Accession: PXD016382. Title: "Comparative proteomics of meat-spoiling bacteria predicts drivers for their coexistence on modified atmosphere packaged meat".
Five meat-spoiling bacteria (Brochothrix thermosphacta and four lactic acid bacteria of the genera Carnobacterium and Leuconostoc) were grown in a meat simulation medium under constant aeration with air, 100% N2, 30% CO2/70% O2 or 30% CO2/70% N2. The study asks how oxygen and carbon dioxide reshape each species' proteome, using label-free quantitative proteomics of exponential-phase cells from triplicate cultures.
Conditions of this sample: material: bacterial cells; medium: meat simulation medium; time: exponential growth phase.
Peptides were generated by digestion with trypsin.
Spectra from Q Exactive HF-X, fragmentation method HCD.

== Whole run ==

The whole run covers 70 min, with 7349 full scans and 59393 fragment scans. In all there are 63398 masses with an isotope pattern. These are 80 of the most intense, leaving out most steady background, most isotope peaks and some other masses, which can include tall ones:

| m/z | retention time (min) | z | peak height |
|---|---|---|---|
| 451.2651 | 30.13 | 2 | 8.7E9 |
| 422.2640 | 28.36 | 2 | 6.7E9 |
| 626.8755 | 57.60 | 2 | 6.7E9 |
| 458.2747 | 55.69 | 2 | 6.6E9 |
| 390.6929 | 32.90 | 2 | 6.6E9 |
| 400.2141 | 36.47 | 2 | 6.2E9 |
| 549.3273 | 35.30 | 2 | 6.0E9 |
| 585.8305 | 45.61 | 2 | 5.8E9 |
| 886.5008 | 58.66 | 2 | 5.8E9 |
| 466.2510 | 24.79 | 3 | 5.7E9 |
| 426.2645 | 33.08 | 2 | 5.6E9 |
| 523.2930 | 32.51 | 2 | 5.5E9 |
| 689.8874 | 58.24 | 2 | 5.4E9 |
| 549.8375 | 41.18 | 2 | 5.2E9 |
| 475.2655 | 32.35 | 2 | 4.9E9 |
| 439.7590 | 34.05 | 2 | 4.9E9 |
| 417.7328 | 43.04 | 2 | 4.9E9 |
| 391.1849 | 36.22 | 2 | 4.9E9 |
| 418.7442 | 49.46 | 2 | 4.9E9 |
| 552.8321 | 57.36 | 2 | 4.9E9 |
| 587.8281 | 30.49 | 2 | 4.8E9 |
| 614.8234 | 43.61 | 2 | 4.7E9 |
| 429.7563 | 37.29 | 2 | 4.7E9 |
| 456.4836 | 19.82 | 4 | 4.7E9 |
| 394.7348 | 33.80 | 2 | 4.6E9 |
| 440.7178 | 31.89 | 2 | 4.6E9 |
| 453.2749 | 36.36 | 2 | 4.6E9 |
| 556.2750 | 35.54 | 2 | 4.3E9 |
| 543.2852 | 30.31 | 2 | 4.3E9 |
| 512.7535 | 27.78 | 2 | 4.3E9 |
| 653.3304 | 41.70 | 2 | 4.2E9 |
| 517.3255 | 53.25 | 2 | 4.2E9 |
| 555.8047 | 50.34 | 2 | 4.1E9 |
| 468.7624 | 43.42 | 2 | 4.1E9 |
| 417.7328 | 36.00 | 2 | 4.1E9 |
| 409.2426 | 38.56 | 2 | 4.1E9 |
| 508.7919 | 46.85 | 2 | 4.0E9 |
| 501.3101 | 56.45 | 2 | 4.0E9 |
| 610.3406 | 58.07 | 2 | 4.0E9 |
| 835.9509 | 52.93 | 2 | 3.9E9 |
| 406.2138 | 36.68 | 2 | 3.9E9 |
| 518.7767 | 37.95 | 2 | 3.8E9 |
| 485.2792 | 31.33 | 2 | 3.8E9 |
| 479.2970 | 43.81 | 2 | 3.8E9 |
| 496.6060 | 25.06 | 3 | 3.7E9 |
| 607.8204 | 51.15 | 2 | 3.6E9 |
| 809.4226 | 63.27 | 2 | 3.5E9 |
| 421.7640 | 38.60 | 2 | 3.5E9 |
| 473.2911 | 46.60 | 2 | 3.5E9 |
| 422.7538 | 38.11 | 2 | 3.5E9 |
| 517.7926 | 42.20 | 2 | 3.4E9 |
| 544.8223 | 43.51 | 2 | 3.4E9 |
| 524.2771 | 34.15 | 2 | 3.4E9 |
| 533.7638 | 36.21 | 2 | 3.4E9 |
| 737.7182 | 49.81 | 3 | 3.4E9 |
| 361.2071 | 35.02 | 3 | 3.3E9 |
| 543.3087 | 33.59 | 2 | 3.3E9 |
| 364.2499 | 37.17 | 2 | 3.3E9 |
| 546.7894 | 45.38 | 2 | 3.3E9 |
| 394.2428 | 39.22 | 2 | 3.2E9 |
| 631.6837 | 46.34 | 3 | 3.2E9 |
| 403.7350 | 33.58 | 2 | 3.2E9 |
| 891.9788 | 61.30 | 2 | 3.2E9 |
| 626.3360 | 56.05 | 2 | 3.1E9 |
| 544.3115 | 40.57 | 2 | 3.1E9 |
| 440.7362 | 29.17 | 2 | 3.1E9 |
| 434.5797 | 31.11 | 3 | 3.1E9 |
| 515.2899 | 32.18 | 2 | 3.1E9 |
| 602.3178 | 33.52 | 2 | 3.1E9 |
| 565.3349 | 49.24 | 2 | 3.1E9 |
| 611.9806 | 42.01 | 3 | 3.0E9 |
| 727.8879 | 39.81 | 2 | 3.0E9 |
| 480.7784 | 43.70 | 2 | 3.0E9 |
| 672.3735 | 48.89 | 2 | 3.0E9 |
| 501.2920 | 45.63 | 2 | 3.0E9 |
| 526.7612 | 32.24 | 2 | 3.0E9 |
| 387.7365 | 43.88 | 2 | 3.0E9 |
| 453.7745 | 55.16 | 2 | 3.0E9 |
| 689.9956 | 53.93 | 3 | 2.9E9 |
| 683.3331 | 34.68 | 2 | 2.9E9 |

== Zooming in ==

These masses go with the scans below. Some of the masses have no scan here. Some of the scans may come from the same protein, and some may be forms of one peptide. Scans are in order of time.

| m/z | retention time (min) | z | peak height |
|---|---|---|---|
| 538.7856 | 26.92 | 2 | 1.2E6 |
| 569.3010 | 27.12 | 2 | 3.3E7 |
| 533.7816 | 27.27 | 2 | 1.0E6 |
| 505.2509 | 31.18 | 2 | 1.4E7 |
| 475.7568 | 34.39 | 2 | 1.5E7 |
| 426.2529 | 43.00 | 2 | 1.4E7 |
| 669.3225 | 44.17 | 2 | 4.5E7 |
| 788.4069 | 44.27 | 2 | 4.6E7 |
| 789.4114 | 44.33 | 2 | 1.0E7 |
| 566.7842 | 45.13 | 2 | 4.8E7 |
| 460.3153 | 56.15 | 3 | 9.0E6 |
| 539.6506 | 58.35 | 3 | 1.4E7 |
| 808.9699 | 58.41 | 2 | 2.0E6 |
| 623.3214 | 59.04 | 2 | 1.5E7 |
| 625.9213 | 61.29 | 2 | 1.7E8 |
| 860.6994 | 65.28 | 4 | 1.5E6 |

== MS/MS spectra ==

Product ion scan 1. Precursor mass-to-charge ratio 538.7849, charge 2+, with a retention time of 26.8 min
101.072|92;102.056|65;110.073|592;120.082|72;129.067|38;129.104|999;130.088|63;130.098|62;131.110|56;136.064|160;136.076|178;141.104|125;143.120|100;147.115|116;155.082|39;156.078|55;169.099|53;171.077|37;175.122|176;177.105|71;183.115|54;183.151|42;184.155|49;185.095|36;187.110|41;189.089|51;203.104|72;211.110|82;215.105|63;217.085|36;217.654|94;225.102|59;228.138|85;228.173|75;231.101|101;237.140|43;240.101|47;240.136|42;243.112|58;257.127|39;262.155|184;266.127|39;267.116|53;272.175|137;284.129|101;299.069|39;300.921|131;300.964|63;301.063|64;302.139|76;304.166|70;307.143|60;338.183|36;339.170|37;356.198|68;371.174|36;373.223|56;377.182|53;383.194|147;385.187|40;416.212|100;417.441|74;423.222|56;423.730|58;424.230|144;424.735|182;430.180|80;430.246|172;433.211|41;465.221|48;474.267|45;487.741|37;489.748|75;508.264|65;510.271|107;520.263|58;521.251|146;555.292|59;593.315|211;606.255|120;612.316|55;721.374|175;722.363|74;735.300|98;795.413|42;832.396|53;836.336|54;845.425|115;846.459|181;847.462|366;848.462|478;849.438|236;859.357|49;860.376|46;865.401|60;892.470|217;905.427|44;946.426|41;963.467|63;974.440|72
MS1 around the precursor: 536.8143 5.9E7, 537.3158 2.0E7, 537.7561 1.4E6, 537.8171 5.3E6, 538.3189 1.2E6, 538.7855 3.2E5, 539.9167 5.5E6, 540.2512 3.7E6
Proposed peptide: INQQYGTPR (confidence 99%)
Protein: APC family permease (C122C_1302, A0A9Q3XU38)
Ion assignments: 101.072 Imm-Q | 136.076 Imm-Y | 175.122 y1 | 211.110 b2-NH3 | 228.138 b2 | 272.175 y2 | 338.183 b3-H2O | 339.170 b3-NH3 | 356.198 b3 | 373.223 y3 | 416.212 y7-H2O++ | 430.246 y4 | 593.315 y5 | 721.374 y6 | 832.396 y7-NH3 | 849.438 y7 | 963.467 y8

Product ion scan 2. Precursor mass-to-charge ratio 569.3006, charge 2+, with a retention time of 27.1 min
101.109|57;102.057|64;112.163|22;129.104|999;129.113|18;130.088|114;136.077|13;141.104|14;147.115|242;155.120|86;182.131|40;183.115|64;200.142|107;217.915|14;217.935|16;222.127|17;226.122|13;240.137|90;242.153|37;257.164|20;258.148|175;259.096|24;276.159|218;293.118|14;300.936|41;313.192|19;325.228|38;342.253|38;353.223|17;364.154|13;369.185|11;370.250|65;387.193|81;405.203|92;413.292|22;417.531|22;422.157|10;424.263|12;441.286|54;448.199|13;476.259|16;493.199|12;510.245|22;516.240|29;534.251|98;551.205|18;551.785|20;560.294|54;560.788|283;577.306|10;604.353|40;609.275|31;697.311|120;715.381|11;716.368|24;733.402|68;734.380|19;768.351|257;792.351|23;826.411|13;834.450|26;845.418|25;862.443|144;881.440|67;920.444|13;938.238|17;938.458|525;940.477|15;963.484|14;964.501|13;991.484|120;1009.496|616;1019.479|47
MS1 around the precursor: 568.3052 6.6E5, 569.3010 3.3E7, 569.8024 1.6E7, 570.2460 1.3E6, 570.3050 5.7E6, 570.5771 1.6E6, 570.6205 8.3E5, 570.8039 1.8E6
Proposed peptide: KAGLAYEEEK (confidence 99%)
Protein: Cytidylate kinase (cmk, A0A9Q3SWG8)
Ion assignments: 101.109 a1 | 102.057 Imm-E | 129.104 y1-H2O | 130.088 y1-NH3 | 136.077 Imm-Y | 147.115 y1 | 182.131 b2-H2O | 183.115 b2-NH3 | 200.142 b2 | 240.137 b3-NH3 | 242.153 internal AGL | 257.164 b3 | 258.148 y2-H2O | 259.096 internal EE | 276.159 y2 | 293.118 internal YE | 313.192 internal AGLA | 342.253 a4 | 353.223 b4-NH3 | 364.154 internal AYE | 370.250 b4 | 387.193 y3-H2O | 405.203 y3 | 413.292 a5 | 424.263 b5-NH3 | 441.286 b5 | 493.199 internal AYEE | 516.240 y4-H2O | 534.251 y4 | 551.205 internal YEEE | 560.294 prec-H2O++ | 560.788 prec-NH3++ | 604.353 b6 | 697.311 y5 | 715.381 b7-H2O | 716.368 b7-NH3 | 733.402 b7 | 768.351 y6 | 834.450 a8 | 845.418 b8-NH3 | 862.443 b8 | 881.440 y7 | 920.444 y8-H2O | 938.458 y8 | 963.484 a9 | 991.484 b9 | 1009.496 y9

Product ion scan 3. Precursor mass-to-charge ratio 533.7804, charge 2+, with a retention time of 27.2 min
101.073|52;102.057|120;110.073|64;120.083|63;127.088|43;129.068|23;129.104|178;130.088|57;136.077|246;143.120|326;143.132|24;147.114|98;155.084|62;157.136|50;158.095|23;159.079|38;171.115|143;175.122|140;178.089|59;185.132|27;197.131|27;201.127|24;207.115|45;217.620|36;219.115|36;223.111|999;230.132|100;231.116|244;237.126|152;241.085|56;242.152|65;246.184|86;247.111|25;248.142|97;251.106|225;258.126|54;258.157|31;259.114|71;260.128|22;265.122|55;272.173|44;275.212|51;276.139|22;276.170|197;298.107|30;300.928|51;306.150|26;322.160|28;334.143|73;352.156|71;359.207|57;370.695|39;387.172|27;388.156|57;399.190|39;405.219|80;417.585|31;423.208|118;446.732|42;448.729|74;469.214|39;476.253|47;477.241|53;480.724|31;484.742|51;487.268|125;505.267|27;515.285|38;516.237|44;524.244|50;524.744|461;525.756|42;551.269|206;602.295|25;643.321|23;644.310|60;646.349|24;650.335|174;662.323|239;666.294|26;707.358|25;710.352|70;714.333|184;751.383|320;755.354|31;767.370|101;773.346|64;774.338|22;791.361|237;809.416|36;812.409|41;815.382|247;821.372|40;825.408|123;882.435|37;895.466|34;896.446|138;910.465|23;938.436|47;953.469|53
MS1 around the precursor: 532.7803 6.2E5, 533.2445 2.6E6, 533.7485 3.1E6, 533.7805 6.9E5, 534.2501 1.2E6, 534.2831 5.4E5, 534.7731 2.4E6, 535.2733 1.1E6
Proposed peptide: GLAYEEEKK (confidence 80%)
Protein: Cytidylate kinase (cmk, A0A9Q3SWG8), if the peptide is right
Ion assignments: 102.057 Imm-E | 129.104 y1-H2O | 130.088 y1-NH3 | 136.077 Imm-Y | 143.120 a2 | 147.114 y1 | 171.115 b2 | 242.152 b3 | 275.212 y2 | 405.219 b4 | 448.729 y7++ | 505.267 y8++ | 515.285 y4-H2O | 774.338 b7-H2O | 825.408 y6 | 896.446 y7

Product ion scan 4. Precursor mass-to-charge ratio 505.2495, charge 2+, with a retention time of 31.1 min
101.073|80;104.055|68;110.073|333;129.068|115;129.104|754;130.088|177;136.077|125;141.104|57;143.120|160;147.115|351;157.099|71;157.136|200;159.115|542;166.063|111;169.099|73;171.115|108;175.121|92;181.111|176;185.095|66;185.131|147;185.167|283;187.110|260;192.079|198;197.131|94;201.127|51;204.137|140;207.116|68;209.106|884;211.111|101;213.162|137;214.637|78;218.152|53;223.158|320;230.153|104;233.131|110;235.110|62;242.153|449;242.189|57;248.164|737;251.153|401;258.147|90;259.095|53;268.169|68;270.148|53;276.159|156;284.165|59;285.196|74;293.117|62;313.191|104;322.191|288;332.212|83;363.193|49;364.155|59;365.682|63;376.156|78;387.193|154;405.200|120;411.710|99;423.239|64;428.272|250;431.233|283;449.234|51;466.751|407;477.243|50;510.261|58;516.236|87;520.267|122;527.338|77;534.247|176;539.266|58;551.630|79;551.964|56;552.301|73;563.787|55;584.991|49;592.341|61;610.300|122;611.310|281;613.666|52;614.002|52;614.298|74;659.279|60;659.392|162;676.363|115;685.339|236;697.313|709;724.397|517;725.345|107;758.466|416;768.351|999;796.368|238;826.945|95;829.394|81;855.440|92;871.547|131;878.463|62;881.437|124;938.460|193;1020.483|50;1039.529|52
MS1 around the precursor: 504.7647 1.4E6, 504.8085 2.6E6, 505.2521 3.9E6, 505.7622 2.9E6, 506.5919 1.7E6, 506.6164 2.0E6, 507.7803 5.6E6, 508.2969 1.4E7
Relative to scan 2, the neutral mass is about 128.10 Da lighter. Recurring here: scan 2's y1, y2, y3, y4, y5, y6, y7 and y8. Shifted by that mass: that scan's b3 to 129.068 (b2 here), b4 to 242.153 (b3 here), b5 to 313.191 (b4 here).
Proposed peptide: AGLAYEEEK (confidence 90%)
Protein: Cytidylate kinase (cmk, A0A9Q3SWG8)
Ion assignments: 101.073 a2 | 129.068 b2 | 129.104 y1-H2O | 130.088 y1-NH3 | 136.077 Imm-Y | 147.115 y1 | 242.153 b3 | 258.147 y2-H2O | 276.159 y2 | 285.196 a4 | 313.191 b4 | 364.155 internal AYE | 387.193 y3-H2O | 405.200 y3 | 477.243 internal LAYE | 516.236 y4-H2O | 534.247 y4 | 697.313 y5 | 768.351 y6 | 881.437 y7 | 938.460 y8

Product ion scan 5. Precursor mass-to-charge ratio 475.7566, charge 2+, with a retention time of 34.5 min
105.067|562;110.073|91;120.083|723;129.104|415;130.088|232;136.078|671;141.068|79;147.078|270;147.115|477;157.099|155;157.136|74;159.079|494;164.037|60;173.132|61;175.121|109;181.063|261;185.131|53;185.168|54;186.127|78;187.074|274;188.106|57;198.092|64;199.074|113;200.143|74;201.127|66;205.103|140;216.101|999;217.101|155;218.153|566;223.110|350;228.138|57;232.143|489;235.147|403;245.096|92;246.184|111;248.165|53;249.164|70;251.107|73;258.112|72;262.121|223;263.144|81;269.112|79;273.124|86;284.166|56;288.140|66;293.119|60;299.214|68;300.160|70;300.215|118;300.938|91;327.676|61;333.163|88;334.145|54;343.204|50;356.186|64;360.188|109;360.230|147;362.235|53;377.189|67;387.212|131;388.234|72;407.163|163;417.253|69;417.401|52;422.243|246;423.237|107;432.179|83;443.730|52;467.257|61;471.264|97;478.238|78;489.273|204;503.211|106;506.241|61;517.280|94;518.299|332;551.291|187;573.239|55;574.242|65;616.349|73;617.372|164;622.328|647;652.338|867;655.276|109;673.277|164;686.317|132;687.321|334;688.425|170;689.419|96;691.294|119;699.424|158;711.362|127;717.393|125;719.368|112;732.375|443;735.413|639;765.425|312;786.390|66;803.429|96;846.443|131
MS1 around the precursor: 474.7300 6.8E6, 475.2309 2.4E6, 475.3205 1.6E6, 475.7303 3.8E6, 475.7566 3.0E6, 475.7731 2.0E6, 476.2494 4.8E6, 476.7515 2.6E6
Proposed peptide: SQIAEGFAK (confidence 99%)
Protein: Arsenate reductase (C122C_1691, A0ABP2B8Y2)
Ion assignments: 120.083 Imm-F | 129.104 y1-H2O | 130.088 y1-NH3 | 147.115 y1 | 188.106 a2 | 198.092 b2-H2O | 199.074 b2-NH3 | 200.143 y2-H2O | 201.127 y2-NH3 | 216.101 b2 | 217.101 b2 iso1 | 218.153 y2 | 258.112 internal AEG | 334.145 internal EGF | 422.243 y4 | 423.237 y8-H2O++ | 551.291 y5 | 622.328 y6 | 735.413 y7 | 786.390 b8-H2O | 846.443 y8-NH3

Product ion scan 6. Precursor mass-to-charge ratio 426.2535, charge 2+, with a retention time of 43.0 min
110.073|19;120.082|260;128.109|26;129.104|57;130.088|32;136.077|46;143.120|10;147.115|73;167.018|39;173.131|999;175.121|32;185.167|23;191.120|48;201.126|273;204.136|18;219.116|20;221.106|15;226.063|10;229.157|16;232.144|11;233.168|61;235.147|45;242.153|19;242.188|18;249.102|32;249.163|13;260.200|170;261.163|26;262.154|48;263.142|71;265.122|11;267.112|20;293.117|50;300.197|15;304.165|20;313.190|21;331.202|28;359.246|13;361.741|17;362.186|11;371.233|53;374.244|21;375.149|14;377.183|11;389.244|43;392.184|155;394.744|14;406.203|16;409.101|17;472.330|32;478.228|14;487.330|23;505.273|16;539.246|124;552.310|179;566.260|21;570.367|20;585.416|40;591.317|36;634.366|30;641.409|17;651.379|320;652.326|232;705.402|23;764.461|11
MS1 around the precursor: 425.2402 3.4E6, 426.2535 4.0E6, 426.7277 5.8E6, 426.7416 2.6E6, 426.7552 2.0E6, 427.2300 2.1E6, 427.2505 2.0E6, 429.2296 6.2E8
Proposed peptide: SLVYELK (confidence 99%)
Protein: Arsenate reductase (C122C_1691, A0ABP2B8Y2)
Ion assignments: 129.104 y1-H2O | 130.088 y1-NH3 | 136.077 Imm-Y | 147.115 y1 | 173.131 a2 | 201.126 b2 | 235.147 internal VY-CO | 242.188 y2-H2O | 260.200 y2 | 263.142 internal VY | 265.122 internal YE-CO | 293.117 internal YE | 300.197 b3 | 371.233 y3-H2O | 389.244 y3 | 392.184 internal VYE | 406.203 internal YEL | 505.273 internal LVYE | 552.310 y4 | 651.379 y5 | 764.461 y6
Another precursor seems to contribute: FAM[+15.9949]IGLGK (2+, m/z 426.74): 204.136 y2 | 219.116 b2 | 374.244 y4 | 487.330 y5 | 634.366 y6 | 705.402 y7

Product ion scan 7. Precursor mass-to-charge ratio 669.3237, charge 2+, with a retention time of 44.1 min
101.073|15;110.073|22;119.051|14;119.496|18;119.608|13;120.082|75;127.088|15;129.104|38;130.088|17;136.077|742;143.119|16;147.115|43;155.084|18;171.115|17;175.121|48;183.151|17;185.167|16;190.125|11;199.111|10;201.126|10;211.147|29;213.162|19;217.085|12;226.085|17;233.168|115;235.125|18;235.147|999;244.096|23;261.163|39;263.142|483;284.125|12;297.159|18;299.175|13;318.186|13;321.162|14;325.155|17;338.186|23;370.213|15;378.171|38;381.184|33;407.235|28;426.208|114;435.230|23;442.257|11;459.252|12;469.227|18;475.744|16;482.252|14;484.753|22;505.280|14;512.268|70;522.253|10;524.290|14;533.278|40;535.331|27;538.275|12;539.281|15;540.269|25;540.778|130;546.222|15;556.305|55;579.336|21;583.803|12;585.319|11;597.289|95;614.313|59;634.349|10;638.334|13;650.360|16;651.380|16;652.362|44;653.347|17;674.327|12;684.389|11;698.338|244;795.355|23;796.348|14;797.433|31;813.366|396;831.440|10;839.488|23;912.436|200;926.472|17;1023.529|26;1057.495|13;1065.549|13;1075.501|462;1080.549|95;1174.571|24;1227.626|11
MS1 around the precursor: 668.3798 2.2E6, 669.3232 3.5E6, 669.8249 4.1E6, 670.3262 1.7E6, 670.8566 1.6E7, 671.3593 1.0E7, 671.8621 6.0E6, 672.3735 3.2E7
Proposed peptide: YVYVDTGAMYR (confidence 99%)
Protein: Cytidylate kinase (cmk, A0A9Q3SWG8)
Ion assignments: 136.077 Imm-Y | 175.121 y1 | 217.085 internal DT | 235.147 a2 | 263.142 b2 | 321.162 y2-NH3 | 338.186 y2 | 378.171 internal YVD | 426.208 b3 | 469.227 y3 | 522.253 y4-H2O | 540.269 y4 | 597.289 y5 | 698.338 y6 | 795.355 y7-H2O | 813.366 y7 | 912.436 y8 | 1057.495 y9-H2O | 1075.501 y9 | 1174.571 y10

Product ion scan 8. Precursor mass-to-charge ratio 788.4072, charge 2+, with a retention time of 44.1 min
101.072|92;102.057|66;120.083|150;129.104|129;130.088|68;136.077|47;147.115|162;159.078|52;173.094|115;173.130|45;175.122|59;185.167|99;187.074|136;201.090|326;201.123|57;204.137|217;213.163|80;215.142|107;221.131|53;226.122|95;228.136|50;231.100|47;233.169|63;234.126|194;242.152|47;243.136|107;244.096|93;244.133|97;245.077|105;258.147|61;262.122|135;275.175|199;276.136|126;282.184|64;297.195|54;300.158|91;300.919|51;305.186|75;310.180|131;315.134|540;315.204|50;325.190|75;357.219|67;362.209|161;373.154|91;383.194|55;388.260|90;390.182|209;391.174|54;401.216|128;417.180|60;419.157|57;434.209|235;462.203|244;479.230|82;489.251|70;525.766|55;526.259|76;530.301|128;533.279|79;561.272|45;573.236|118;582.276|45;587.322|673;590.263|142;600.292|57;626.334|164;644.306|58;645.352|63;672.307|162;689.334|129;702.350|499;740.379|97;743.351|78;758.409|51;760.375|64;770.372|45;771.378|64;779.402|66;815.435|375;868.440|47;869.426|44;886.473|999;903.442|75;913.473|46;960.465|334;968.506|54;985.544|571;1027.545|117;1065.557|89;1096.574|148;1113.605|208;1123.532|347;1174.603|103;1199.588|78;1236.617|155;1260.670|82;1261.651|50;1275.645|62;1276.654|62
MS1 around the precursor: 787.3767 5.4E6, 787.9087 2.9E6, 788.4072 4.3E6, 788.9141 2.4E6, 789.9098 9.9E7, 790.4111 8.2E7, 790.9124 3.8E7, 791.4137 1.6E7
Proposed peptide: AENFQVAIDGPASAGK via the M+1 peak (confidence 99%)
Protein: Cytidylate kinase (cmk, A0A9Q3SWG8)
Ion assignments: 101.072 Imm-Q | 102.057 Imm-E | 120.083 Imm-F | 129.104 y1-H2O | 130.088 y1-NH3 | 147.115 y1 | 159.078 internal AS | 173.094 a2 | 201.090 b2 | 204.137 y2 | 226.122 internal GPA | 228.136 internal QV | 234.126 internal NF-CO | 244.096 internal EN | 258.147 y3-NH3 | 262.122 internal NF | 275.175 y3 | 276.136 internal FQ | 300.158 internal AID | 315.134 b3 | 362.209 y4 | 383.194 internal IDGP | 390.182 internal NFQ | 434.209 a4 | 462.203 b4 | 489.251 internal NFQV | 530.301 y6 | 573.236 b5-NH3 | 587.322 y7 | 590.263 b5 | 672.307 b6-NH3 | 689.334 b6 | 702.350 y8 | 743.351 b7-NH3 | 760.375 b7 | 815.435 y9 | 886.473 y10 | 985.544 y11 | 1096.574 y12-NH3 | 1113.605 y12 | 1260.670 y13

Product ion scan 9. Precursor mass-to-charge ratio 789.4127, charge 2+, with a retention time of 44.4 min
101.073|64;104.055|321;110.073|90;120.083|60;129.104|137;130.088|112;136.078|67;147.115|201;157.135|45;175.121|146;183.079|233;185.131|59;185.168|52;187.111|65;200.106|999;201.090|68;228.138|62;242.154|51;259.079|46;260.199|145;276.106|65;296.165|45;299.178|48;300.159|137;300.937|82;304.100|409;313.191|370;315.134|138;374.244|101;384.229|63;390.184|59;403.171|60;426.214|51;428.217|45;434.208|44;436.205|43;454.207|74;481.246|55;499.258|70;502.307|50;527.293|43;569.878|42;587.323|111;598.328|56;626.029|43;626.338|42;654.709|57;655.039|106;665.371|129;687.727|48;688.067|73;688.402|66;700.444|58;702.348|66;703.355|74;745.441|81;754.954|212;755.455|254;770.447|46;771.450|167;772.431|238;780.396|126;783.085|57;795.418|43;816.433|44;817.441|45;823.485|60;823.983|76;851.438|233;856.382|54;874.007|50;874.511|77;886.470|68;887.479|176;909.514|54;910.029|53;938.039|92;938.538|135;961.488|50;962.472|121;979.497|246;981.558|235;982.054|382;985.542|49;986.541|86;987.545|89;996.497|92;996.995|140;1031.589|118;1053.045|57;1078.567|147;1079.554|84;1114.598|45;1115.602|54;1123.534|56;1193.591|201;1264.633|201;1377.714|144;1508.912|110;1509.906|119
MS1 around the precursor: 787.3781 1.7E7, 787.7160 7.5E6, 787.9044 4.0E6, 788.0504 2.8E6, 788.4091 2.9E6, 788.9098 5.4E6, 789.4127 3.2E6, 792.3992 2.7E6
Proposed peptide: AQLADVQADYQNLK via the M+1 peak (confidence 90%)
Ion assignments: 101.073 Imm-Q | 129.104 y1-H2O | 130.088 y1-NH3 | 136.078 Imm-Y | 147.115 y1 | 183.079 b2-NH3 | 200.106 b2 | 260.199 y2 | 296.165 b3-NH3 | 299.178 internal VQA | 300.159 internal LAD | 313.191 b3 | 315.134 internal QAD | 374.244 y3 | 384.229 b4 | 428.217 internal QLAD | 481.246 b5-H2O | 499.258 b5 | 502.307 y4 | 598.328 b6 | 665.371 y5 | 780.396 y6 | 851.438 y7 | 961.488 y8-H2O | 962.472 y8-NH3 | 979.497 y8 | 1078.567 y9 | 1193.591 y10 | 1264.633 y11 | 1377.714 y12

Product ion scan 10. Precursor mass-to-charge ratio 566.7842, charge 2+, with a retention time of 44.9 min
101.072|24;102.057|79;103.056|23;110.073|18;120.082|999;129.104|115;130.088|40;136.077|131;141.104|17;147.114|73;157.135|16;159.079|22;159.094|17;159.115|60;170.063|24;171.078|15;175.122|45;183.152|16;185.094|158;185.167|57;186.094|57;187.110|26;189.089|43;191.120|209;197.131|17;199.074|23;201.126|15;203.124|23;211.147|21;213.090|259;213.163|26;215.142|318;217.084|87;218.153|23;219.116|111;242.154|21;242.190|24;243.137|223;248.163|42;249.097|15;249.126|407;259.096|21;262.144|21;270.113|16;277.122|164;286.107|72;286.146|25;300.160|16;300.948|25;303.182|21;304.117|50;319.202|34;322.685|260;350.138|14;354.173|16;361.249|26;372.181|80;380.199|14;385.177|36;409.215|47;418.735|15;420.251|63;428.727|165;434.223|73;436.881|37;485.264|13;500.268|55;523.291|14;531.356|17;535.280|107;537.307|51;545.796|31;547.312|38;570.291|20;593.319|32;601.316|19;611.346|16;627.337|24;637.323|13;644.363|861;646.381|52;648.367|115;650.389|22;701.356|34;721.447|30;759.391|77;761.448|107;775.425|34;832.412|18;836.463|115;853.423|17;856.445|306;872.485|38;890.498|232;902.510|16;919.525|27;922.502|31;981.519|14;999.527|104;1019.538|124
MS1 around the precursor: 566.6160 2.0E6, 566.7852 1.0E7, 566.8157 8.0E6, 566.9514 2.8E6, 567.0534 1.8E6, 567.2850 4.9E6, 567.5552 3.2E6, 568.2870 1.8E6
Proposed peptide: FEPDPLMQR (confidence 99%)
Protein: Cytidylate kinase (cmk, A0A9Q3SWG8)
Ion assignments: 101.072 Imm-Q | 102.057 Imm-E | 120.082 Imm-F | 175.122 y1 | 183.152 internal PL-CO | 185.094 internal PD-CO | 211.147 internal PL | 213.090 internal PD | 249.126 a2 | 277.122 b2 | 303.182 y2 | 322.685 y5++ | 380.199 y6++ | 428.727 y7++ | 434.223 y3 | 547.312 y4 | 627.337 y5-NH3 | 644.363 y5 | 759.391 y6 | 856.445 y7
Another precursor seems to contribute: IEELLDTTAK (2+, m/z 566.82): 147.114 y1 | 218.153 y2 | 243.137 b2 | 319.202 y3 | 372.181 b3 | 420.251 y4 | 485.264 b4 | 535.280 y5 | 648.367 y6 | 761.448 y7 | 890.498 y8 | 1019.538 y9

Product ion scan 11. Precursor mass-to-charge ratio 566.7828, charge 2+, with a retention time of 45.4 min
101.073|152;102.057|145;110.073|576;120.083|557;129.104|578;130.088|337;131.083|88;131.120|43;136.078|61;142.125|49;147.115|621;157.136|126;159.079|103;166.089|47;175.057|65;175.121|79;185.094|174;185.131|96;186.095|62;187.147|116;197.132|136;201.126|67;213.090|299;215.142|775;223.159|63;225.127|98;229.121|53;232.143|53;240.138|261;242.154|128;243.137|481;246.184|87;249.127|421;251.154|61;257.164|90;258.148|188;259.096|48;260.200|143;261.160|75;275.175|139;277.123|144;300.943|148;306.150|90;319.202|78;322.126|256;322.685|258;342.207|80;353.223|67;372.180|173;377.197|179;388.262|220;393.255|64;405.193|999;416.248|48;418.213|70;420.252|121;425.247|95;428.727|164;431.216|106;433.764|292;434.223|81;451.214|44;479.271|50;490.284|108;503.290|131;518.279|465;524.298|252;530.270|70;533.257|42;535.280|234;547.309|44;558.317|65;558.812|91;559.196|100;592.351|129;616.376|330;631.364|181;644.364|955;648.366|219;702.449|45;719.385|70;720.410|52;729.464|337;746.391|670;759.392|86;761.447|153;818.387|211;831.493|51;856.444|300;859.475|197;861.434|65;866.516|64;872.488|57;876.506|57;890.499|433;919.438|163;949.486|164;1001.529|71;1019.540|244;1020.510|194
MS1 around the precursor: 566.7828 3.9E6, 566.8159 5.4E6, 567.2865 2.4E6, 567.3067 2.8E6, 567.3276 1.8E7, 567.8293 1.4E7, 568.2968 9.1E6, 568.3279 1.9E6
Same precursor as scan 10 and at about the same time. Shared peaks include scan 10's y1, y3, y4, y5, y5++, y6, y7 and y7++.
Proposed peptide: FEPDPLMQR (confidence 99%)
Protein: Cytidylate kinase (cmk, A0A9Q3SWG8)
Ion assignments: 101.073 Imm-Q | 102.057 Imm-E | 120.083 Imm-F | 175.121 y1 | 249.127 a2 | 277.123 b2 | 322.685 y5++ | 428.727 y7++ | 434.223 y3 | 547.309 y4 | 644.364 y5 | 759.392 y6 | 856.444 y7

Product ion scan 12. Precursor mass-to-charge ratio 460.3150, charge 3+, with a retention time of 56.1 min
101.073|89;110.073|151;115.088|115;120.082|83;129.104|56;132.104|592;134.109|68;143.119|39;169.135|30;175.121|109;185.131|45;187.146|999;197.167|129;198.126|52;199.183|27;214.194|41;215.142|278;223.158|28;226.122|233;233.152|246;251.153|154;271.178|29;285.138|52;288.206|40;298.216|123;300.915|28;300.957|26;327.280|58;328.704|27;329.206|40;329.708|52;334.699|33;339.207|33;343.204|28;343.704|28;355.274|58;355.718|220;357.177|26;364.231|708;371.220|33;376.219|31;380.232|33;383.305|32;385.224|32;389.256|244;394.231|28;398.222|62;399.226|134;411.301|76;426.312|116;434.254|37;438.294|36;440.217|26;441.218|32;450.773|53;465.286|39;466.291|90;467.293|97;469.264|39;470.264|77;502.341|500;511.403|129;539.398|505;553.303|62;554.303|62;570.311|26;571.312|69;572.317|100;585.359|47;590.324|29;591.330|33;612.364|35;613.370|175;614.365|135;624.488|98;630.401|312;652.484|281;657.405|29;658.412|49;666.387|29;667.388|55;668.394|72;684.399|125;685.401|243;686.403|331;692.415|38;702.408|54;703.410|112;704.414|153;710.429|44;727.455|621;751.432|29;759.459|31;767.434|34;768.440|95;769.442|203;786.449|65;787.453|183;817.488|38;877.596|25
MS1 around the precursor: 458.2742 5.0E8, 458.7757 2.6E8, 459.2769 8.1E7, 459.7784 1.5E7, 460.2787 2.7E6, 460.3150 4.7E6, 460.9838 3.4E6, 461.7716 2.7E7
Proposed peptide: KIIALLPQITIR (confidence 99%)
Protein: Cytidylate kinase (cmk, A0A9Q3SWG8)
Ion assignments: 101.073 Imm-Q | 169.135 b3-H2O++ | 175.121 y1 | 214.194 a2 | 271.178 y2-NH3 | 288.206 y2 | 298.216 internal IIA | 327.280 a3 | 339.207 internal LPQ | 343.204 internal QIT | 355.274 b3 | 355.718 y6-NH3++ | 364.231 y6++ | 389.256 y3 | 411.301 internal IIAL | 426.312 b4 | 502.341 y4 | 511.403 a5 | 539.398 b5 | 613.370 y5-NH3 | 624.488 a6 | 630.401 y5 | 652.484 b6 | 710.429 y6-NH3 | 727.455 y6 | 877.596 b8

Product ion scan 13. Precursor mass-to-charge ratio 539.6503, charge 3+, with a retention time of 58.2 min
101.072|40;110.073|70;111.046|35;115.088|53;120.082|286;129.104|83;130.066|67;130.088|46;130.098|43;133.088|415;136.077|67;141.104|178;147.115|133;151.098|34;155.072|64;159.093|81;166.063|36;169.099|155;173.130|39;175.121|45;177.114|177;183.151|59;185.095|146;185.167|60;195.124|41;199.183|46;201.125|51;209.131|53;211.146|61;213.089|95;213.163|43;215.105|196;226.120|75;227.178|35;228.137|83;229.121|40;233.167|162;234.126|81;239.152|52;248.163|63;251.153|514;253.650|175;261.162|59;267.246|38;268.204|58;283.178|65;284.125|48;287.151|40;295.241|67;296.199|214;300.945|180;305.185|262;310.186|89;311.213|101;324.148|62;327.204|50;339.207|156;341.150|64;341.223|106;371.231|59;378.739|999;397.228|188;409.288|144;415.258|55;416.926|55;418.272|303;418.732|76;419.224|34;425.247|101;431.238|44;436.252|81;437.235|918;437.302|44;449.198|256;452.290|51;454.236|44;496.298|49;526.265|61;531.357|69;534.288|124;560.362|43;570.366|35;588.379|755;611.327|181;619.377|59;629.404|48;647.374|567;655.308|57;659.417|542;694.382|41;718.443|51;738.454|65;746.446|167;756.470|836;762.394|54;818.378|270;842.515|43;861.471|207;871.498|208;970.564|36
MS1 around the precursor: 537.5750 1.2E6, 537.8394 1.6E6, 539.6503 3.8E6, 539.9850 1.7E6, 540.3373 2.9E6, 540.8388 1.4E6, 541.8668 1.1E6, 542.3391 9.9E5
Proposed peptide: LHWPLVDPAGIIGTK (confidence 99%)
Protein: Arsenate reductase (C122C_1691, A0ABP2B8Y2)
Ion assignments: 110.073 Imm-H | 129.104 y1-H2O | 130.088 y1-NH3 | 141.104 internal PA-CO | 147.115 y1 | 159.093 Imm-W | 169.099 internal PA | 183.151 internal PL-CO | 185.095 internal DP-CO | 185.167 internal LV-CO | 199.183 internal II-CO | 201.125 y4-NH3++ | 211.146 internal PL | 213.089 internal DP | 213.163 internal LV | 215.105 internal VD | 226.120 internal PAG | 227.178 internal II | 248.163 y2 | 251.153 b2 | 284.125 internal DPA | 305.185 y3 | 324.148 internal HW | 339.207 internal PAGI | 341.150 internal DPAG | 341.223 internal GIIG | 378.739 y8++ | 397.228 internal WPL | 418.272 y4 | 419.224 b3-H2O | 425.247 internal PLVD | 431.238 b7++ | 436.252 y9++ | 437.235 b3 | 452.290 internal PAGII | 496.298 internal WPLV | 531.357 y5 | 534.288 b4 | 570.366 y6-H2O | 588.379 y6 | 619.377 a5 | 647.374 b5 | 659.417 y7 | 738.454 y8-H2O | 746.446 b6 | 756.470 y8 | 861.471 b7 | 871.498 y9 | 970.564 y10

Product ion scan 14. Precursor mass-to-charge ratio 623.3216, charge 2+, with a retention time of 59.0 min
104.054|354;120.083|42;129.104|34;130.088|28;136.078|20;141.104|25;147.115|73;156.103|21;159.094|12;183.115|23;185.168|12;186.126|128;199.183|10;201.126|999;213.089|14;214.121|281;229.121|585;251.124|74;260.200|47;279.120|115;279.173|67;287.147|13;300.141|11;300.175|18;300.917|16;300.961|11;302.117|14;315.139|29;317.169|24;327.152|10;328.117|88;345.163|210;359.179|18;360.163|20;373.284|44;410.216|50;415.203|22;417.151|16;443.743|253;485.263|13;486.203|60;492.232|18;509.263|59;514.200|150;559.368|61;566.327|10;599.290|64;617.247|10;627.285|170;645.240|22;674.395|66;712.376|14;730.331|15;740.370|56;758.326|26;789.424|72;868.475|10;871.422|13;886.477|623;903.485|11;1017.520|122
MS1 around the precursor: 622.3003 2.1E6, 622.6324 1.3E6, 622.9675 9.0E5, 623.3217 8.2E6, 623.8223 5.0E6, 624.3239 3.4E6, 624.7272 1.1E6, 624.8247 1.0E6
Proposed peptide: DIMPDDWIIK (confidence 99%)
Protein: Arsenate reductase (C122C_1691, A0ABP2B8Y2)
Ion assignments: 104.054 Imm-M | 129.104 y1-H2O | 130.088 y1-NH3 | 147.115 y1 | 159.094 Imm-W | 201.126 a2 | 213.089 internal PD | 229.121 b2 | 260.200 y2 | 300.175 internal WI | 302.117 internal DW | 328.117 internal PDD | 360.163 b3 | 373.284 y3 | 415.203 internal DWI | 443.743 y7++ | 509.263 y8++ | 514.200 internal PDDW | 559.368 y4 | 627.285 internal PDDWI | 674.395 y5 | 740.370 internal PDDWII | 789.424 y6 | 868.475 y7-H2O | 886.477 y7 | 1017.520 y8

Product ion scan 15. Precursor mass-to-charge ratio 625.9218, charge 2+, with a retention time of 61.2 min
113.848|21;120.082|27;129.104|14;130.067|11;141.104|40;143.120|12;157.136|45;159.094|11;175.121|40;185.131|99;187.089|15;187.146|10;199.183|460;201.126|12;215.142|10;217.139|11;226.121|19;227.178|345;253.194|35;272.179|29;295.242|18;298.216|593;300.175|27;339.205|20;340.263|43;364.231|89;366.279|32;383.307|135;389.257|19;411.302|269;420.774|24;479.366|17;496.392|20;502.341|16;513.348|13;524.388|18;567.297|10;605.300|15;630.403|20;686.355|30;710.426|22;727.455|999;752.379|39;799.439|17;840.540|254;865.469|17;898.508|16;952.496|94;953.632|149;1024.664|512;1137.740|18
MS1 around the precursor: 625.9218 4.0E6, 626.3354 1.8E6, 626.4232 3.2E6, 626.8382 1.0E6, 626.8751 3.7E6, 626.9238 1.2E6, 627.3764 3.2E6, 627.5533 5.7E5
Against scan 12, this peptide measures about 128.09 Da lighter. Shared peaks include that scan's y1, y3, y4, y5, y6 and y6++. Shifted by that mass: scan 12's b3 to 227.178 (b2 here), b4 to 298.216 (b3 here), b5 to 411.302 (b4 here), b6 to 524.388 (b5 here).
Proposed peptide: IIALLPQITIR (confidence 99%)
Protein: Cytidylate kinase (cmk, A0A9Q3SWG8)
Ion assignments: 157.136 internal IA-CO | 175.121 y1 | 185.131 internal IA | 187.146 internal IT-CO | 199.183 a2 | 215.142 internal IT | 226.121 internal PQ | 227.178 b2 | 298.216 b3 | 339.205 internal LPQ | 364.231 y6++ | 383.307 a4 | 389.257 y3 | 411.302 b4 | 420.774 y7++ | 496.392 a5 | 502.341 y4 | 524.388 b5 | 630.403 y5 | 710.426 y6-NH3 | 727.455 y6 | 840.540 y7 | 953.632 y8 | 1024.664 y9 | 1137.740 y10

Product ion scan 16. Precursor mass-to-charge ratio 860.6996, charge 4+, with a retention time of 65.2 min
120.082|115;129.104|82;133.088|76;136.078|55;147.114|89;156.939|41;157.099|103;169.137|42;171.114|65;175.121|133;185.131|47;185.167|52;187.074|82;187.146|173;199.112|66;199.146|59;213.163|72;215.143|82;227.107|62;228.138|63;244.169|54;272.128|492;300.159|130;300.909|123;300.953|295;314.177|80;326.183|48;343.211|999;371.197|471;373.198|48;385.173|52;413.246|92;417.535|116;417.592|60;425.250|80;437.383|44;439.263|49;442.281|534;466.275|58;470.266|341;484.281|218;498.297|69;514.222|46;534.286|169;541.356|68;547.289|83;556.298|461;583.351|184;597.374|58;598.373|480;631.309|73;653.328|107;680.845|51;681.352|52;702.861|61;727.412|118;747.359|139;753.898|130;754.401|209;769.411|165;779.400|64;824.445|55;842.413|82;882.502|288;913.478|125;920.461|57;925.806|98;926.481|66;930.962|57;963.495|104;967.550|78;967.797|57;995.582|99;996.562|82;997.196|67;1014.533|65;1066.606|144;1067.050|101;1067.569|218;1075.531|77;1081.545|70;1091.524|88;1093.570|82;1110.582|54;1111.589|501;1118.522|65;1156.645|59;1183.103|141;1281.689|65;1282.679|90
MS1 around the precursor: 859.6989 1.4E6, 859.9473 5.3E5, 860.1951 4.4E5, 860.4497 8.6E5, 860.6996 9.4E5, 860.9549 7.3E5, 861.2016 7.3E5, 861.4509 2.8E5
Proposed peptide: no confident match

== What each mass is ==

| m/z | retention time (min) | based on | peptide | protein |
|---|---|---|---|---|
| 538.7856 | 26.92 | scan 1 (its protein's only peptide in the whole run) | INQQYGTPR | APC family permease (A0A9Q3XU38) (rests on one peptide) |
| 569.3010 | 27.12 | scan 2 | KAGLAYEEEK | cmk |
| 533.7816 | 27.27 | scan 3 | GLAYEEEKK (uncertain) | cmk, if the peptide is right |
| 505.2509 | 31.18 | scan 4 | AGLAYEEEK | cmk |
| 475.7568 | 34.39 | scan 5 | SQIAEGFAK | Arsenate reductase (A0ABP2B8Y2) |
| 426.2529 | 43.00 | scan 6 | SLVYELK | Arsenate reductase (A0ABP2B8Y2) |
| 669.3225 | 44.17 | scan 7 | YVYVDTGAMYR | cmk |
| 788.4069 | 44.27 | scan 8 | AENFQVAIDGPASAGK via the M+1 peak | cmk |
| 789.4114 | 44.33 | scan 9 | AQLADVQADYQNLK via the M+1 peak | - |
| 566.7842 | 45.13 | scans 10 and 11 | FEPDPLMQR | cmk |
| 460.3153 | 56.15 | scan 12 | KIIALLPQITIR | cmk |
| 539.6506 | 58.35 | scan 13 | LHWPLVDPAGIIGTK | Arsenate reductase (A0ABP2B8Y2) |
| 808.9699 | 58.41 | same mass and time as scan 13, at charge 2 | LHWPLVDPAGIIGTK | Arsenate reductase (A0ABP2B8Y2) |
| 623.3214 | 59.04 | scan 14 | DIMPDDWIIK | Arsenate reductase (A0ABP2B8Y2) |
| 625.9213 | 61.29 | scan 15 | IIALLPQITIR | cmk |
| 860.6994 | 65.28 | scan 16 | unassigned | - |

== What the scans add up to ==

- Scans 2, 4, 7, 8, 10, 11, 12 and 15: 7 peptides of Cytidylate kinase (cmk, A0A9Q3SWG8). These scans cover residues 2-17, 30-40 and 48-78 of its 225 residues. Scan 3 may belong here too.
- Scans 5, 6, 13 and 14: 4 peptides of Arsenate reductase (C122C_1691, A0ABP2B8Y2). These scans cover residues 14-32, 96-110 and 126-132 of its 136 residues.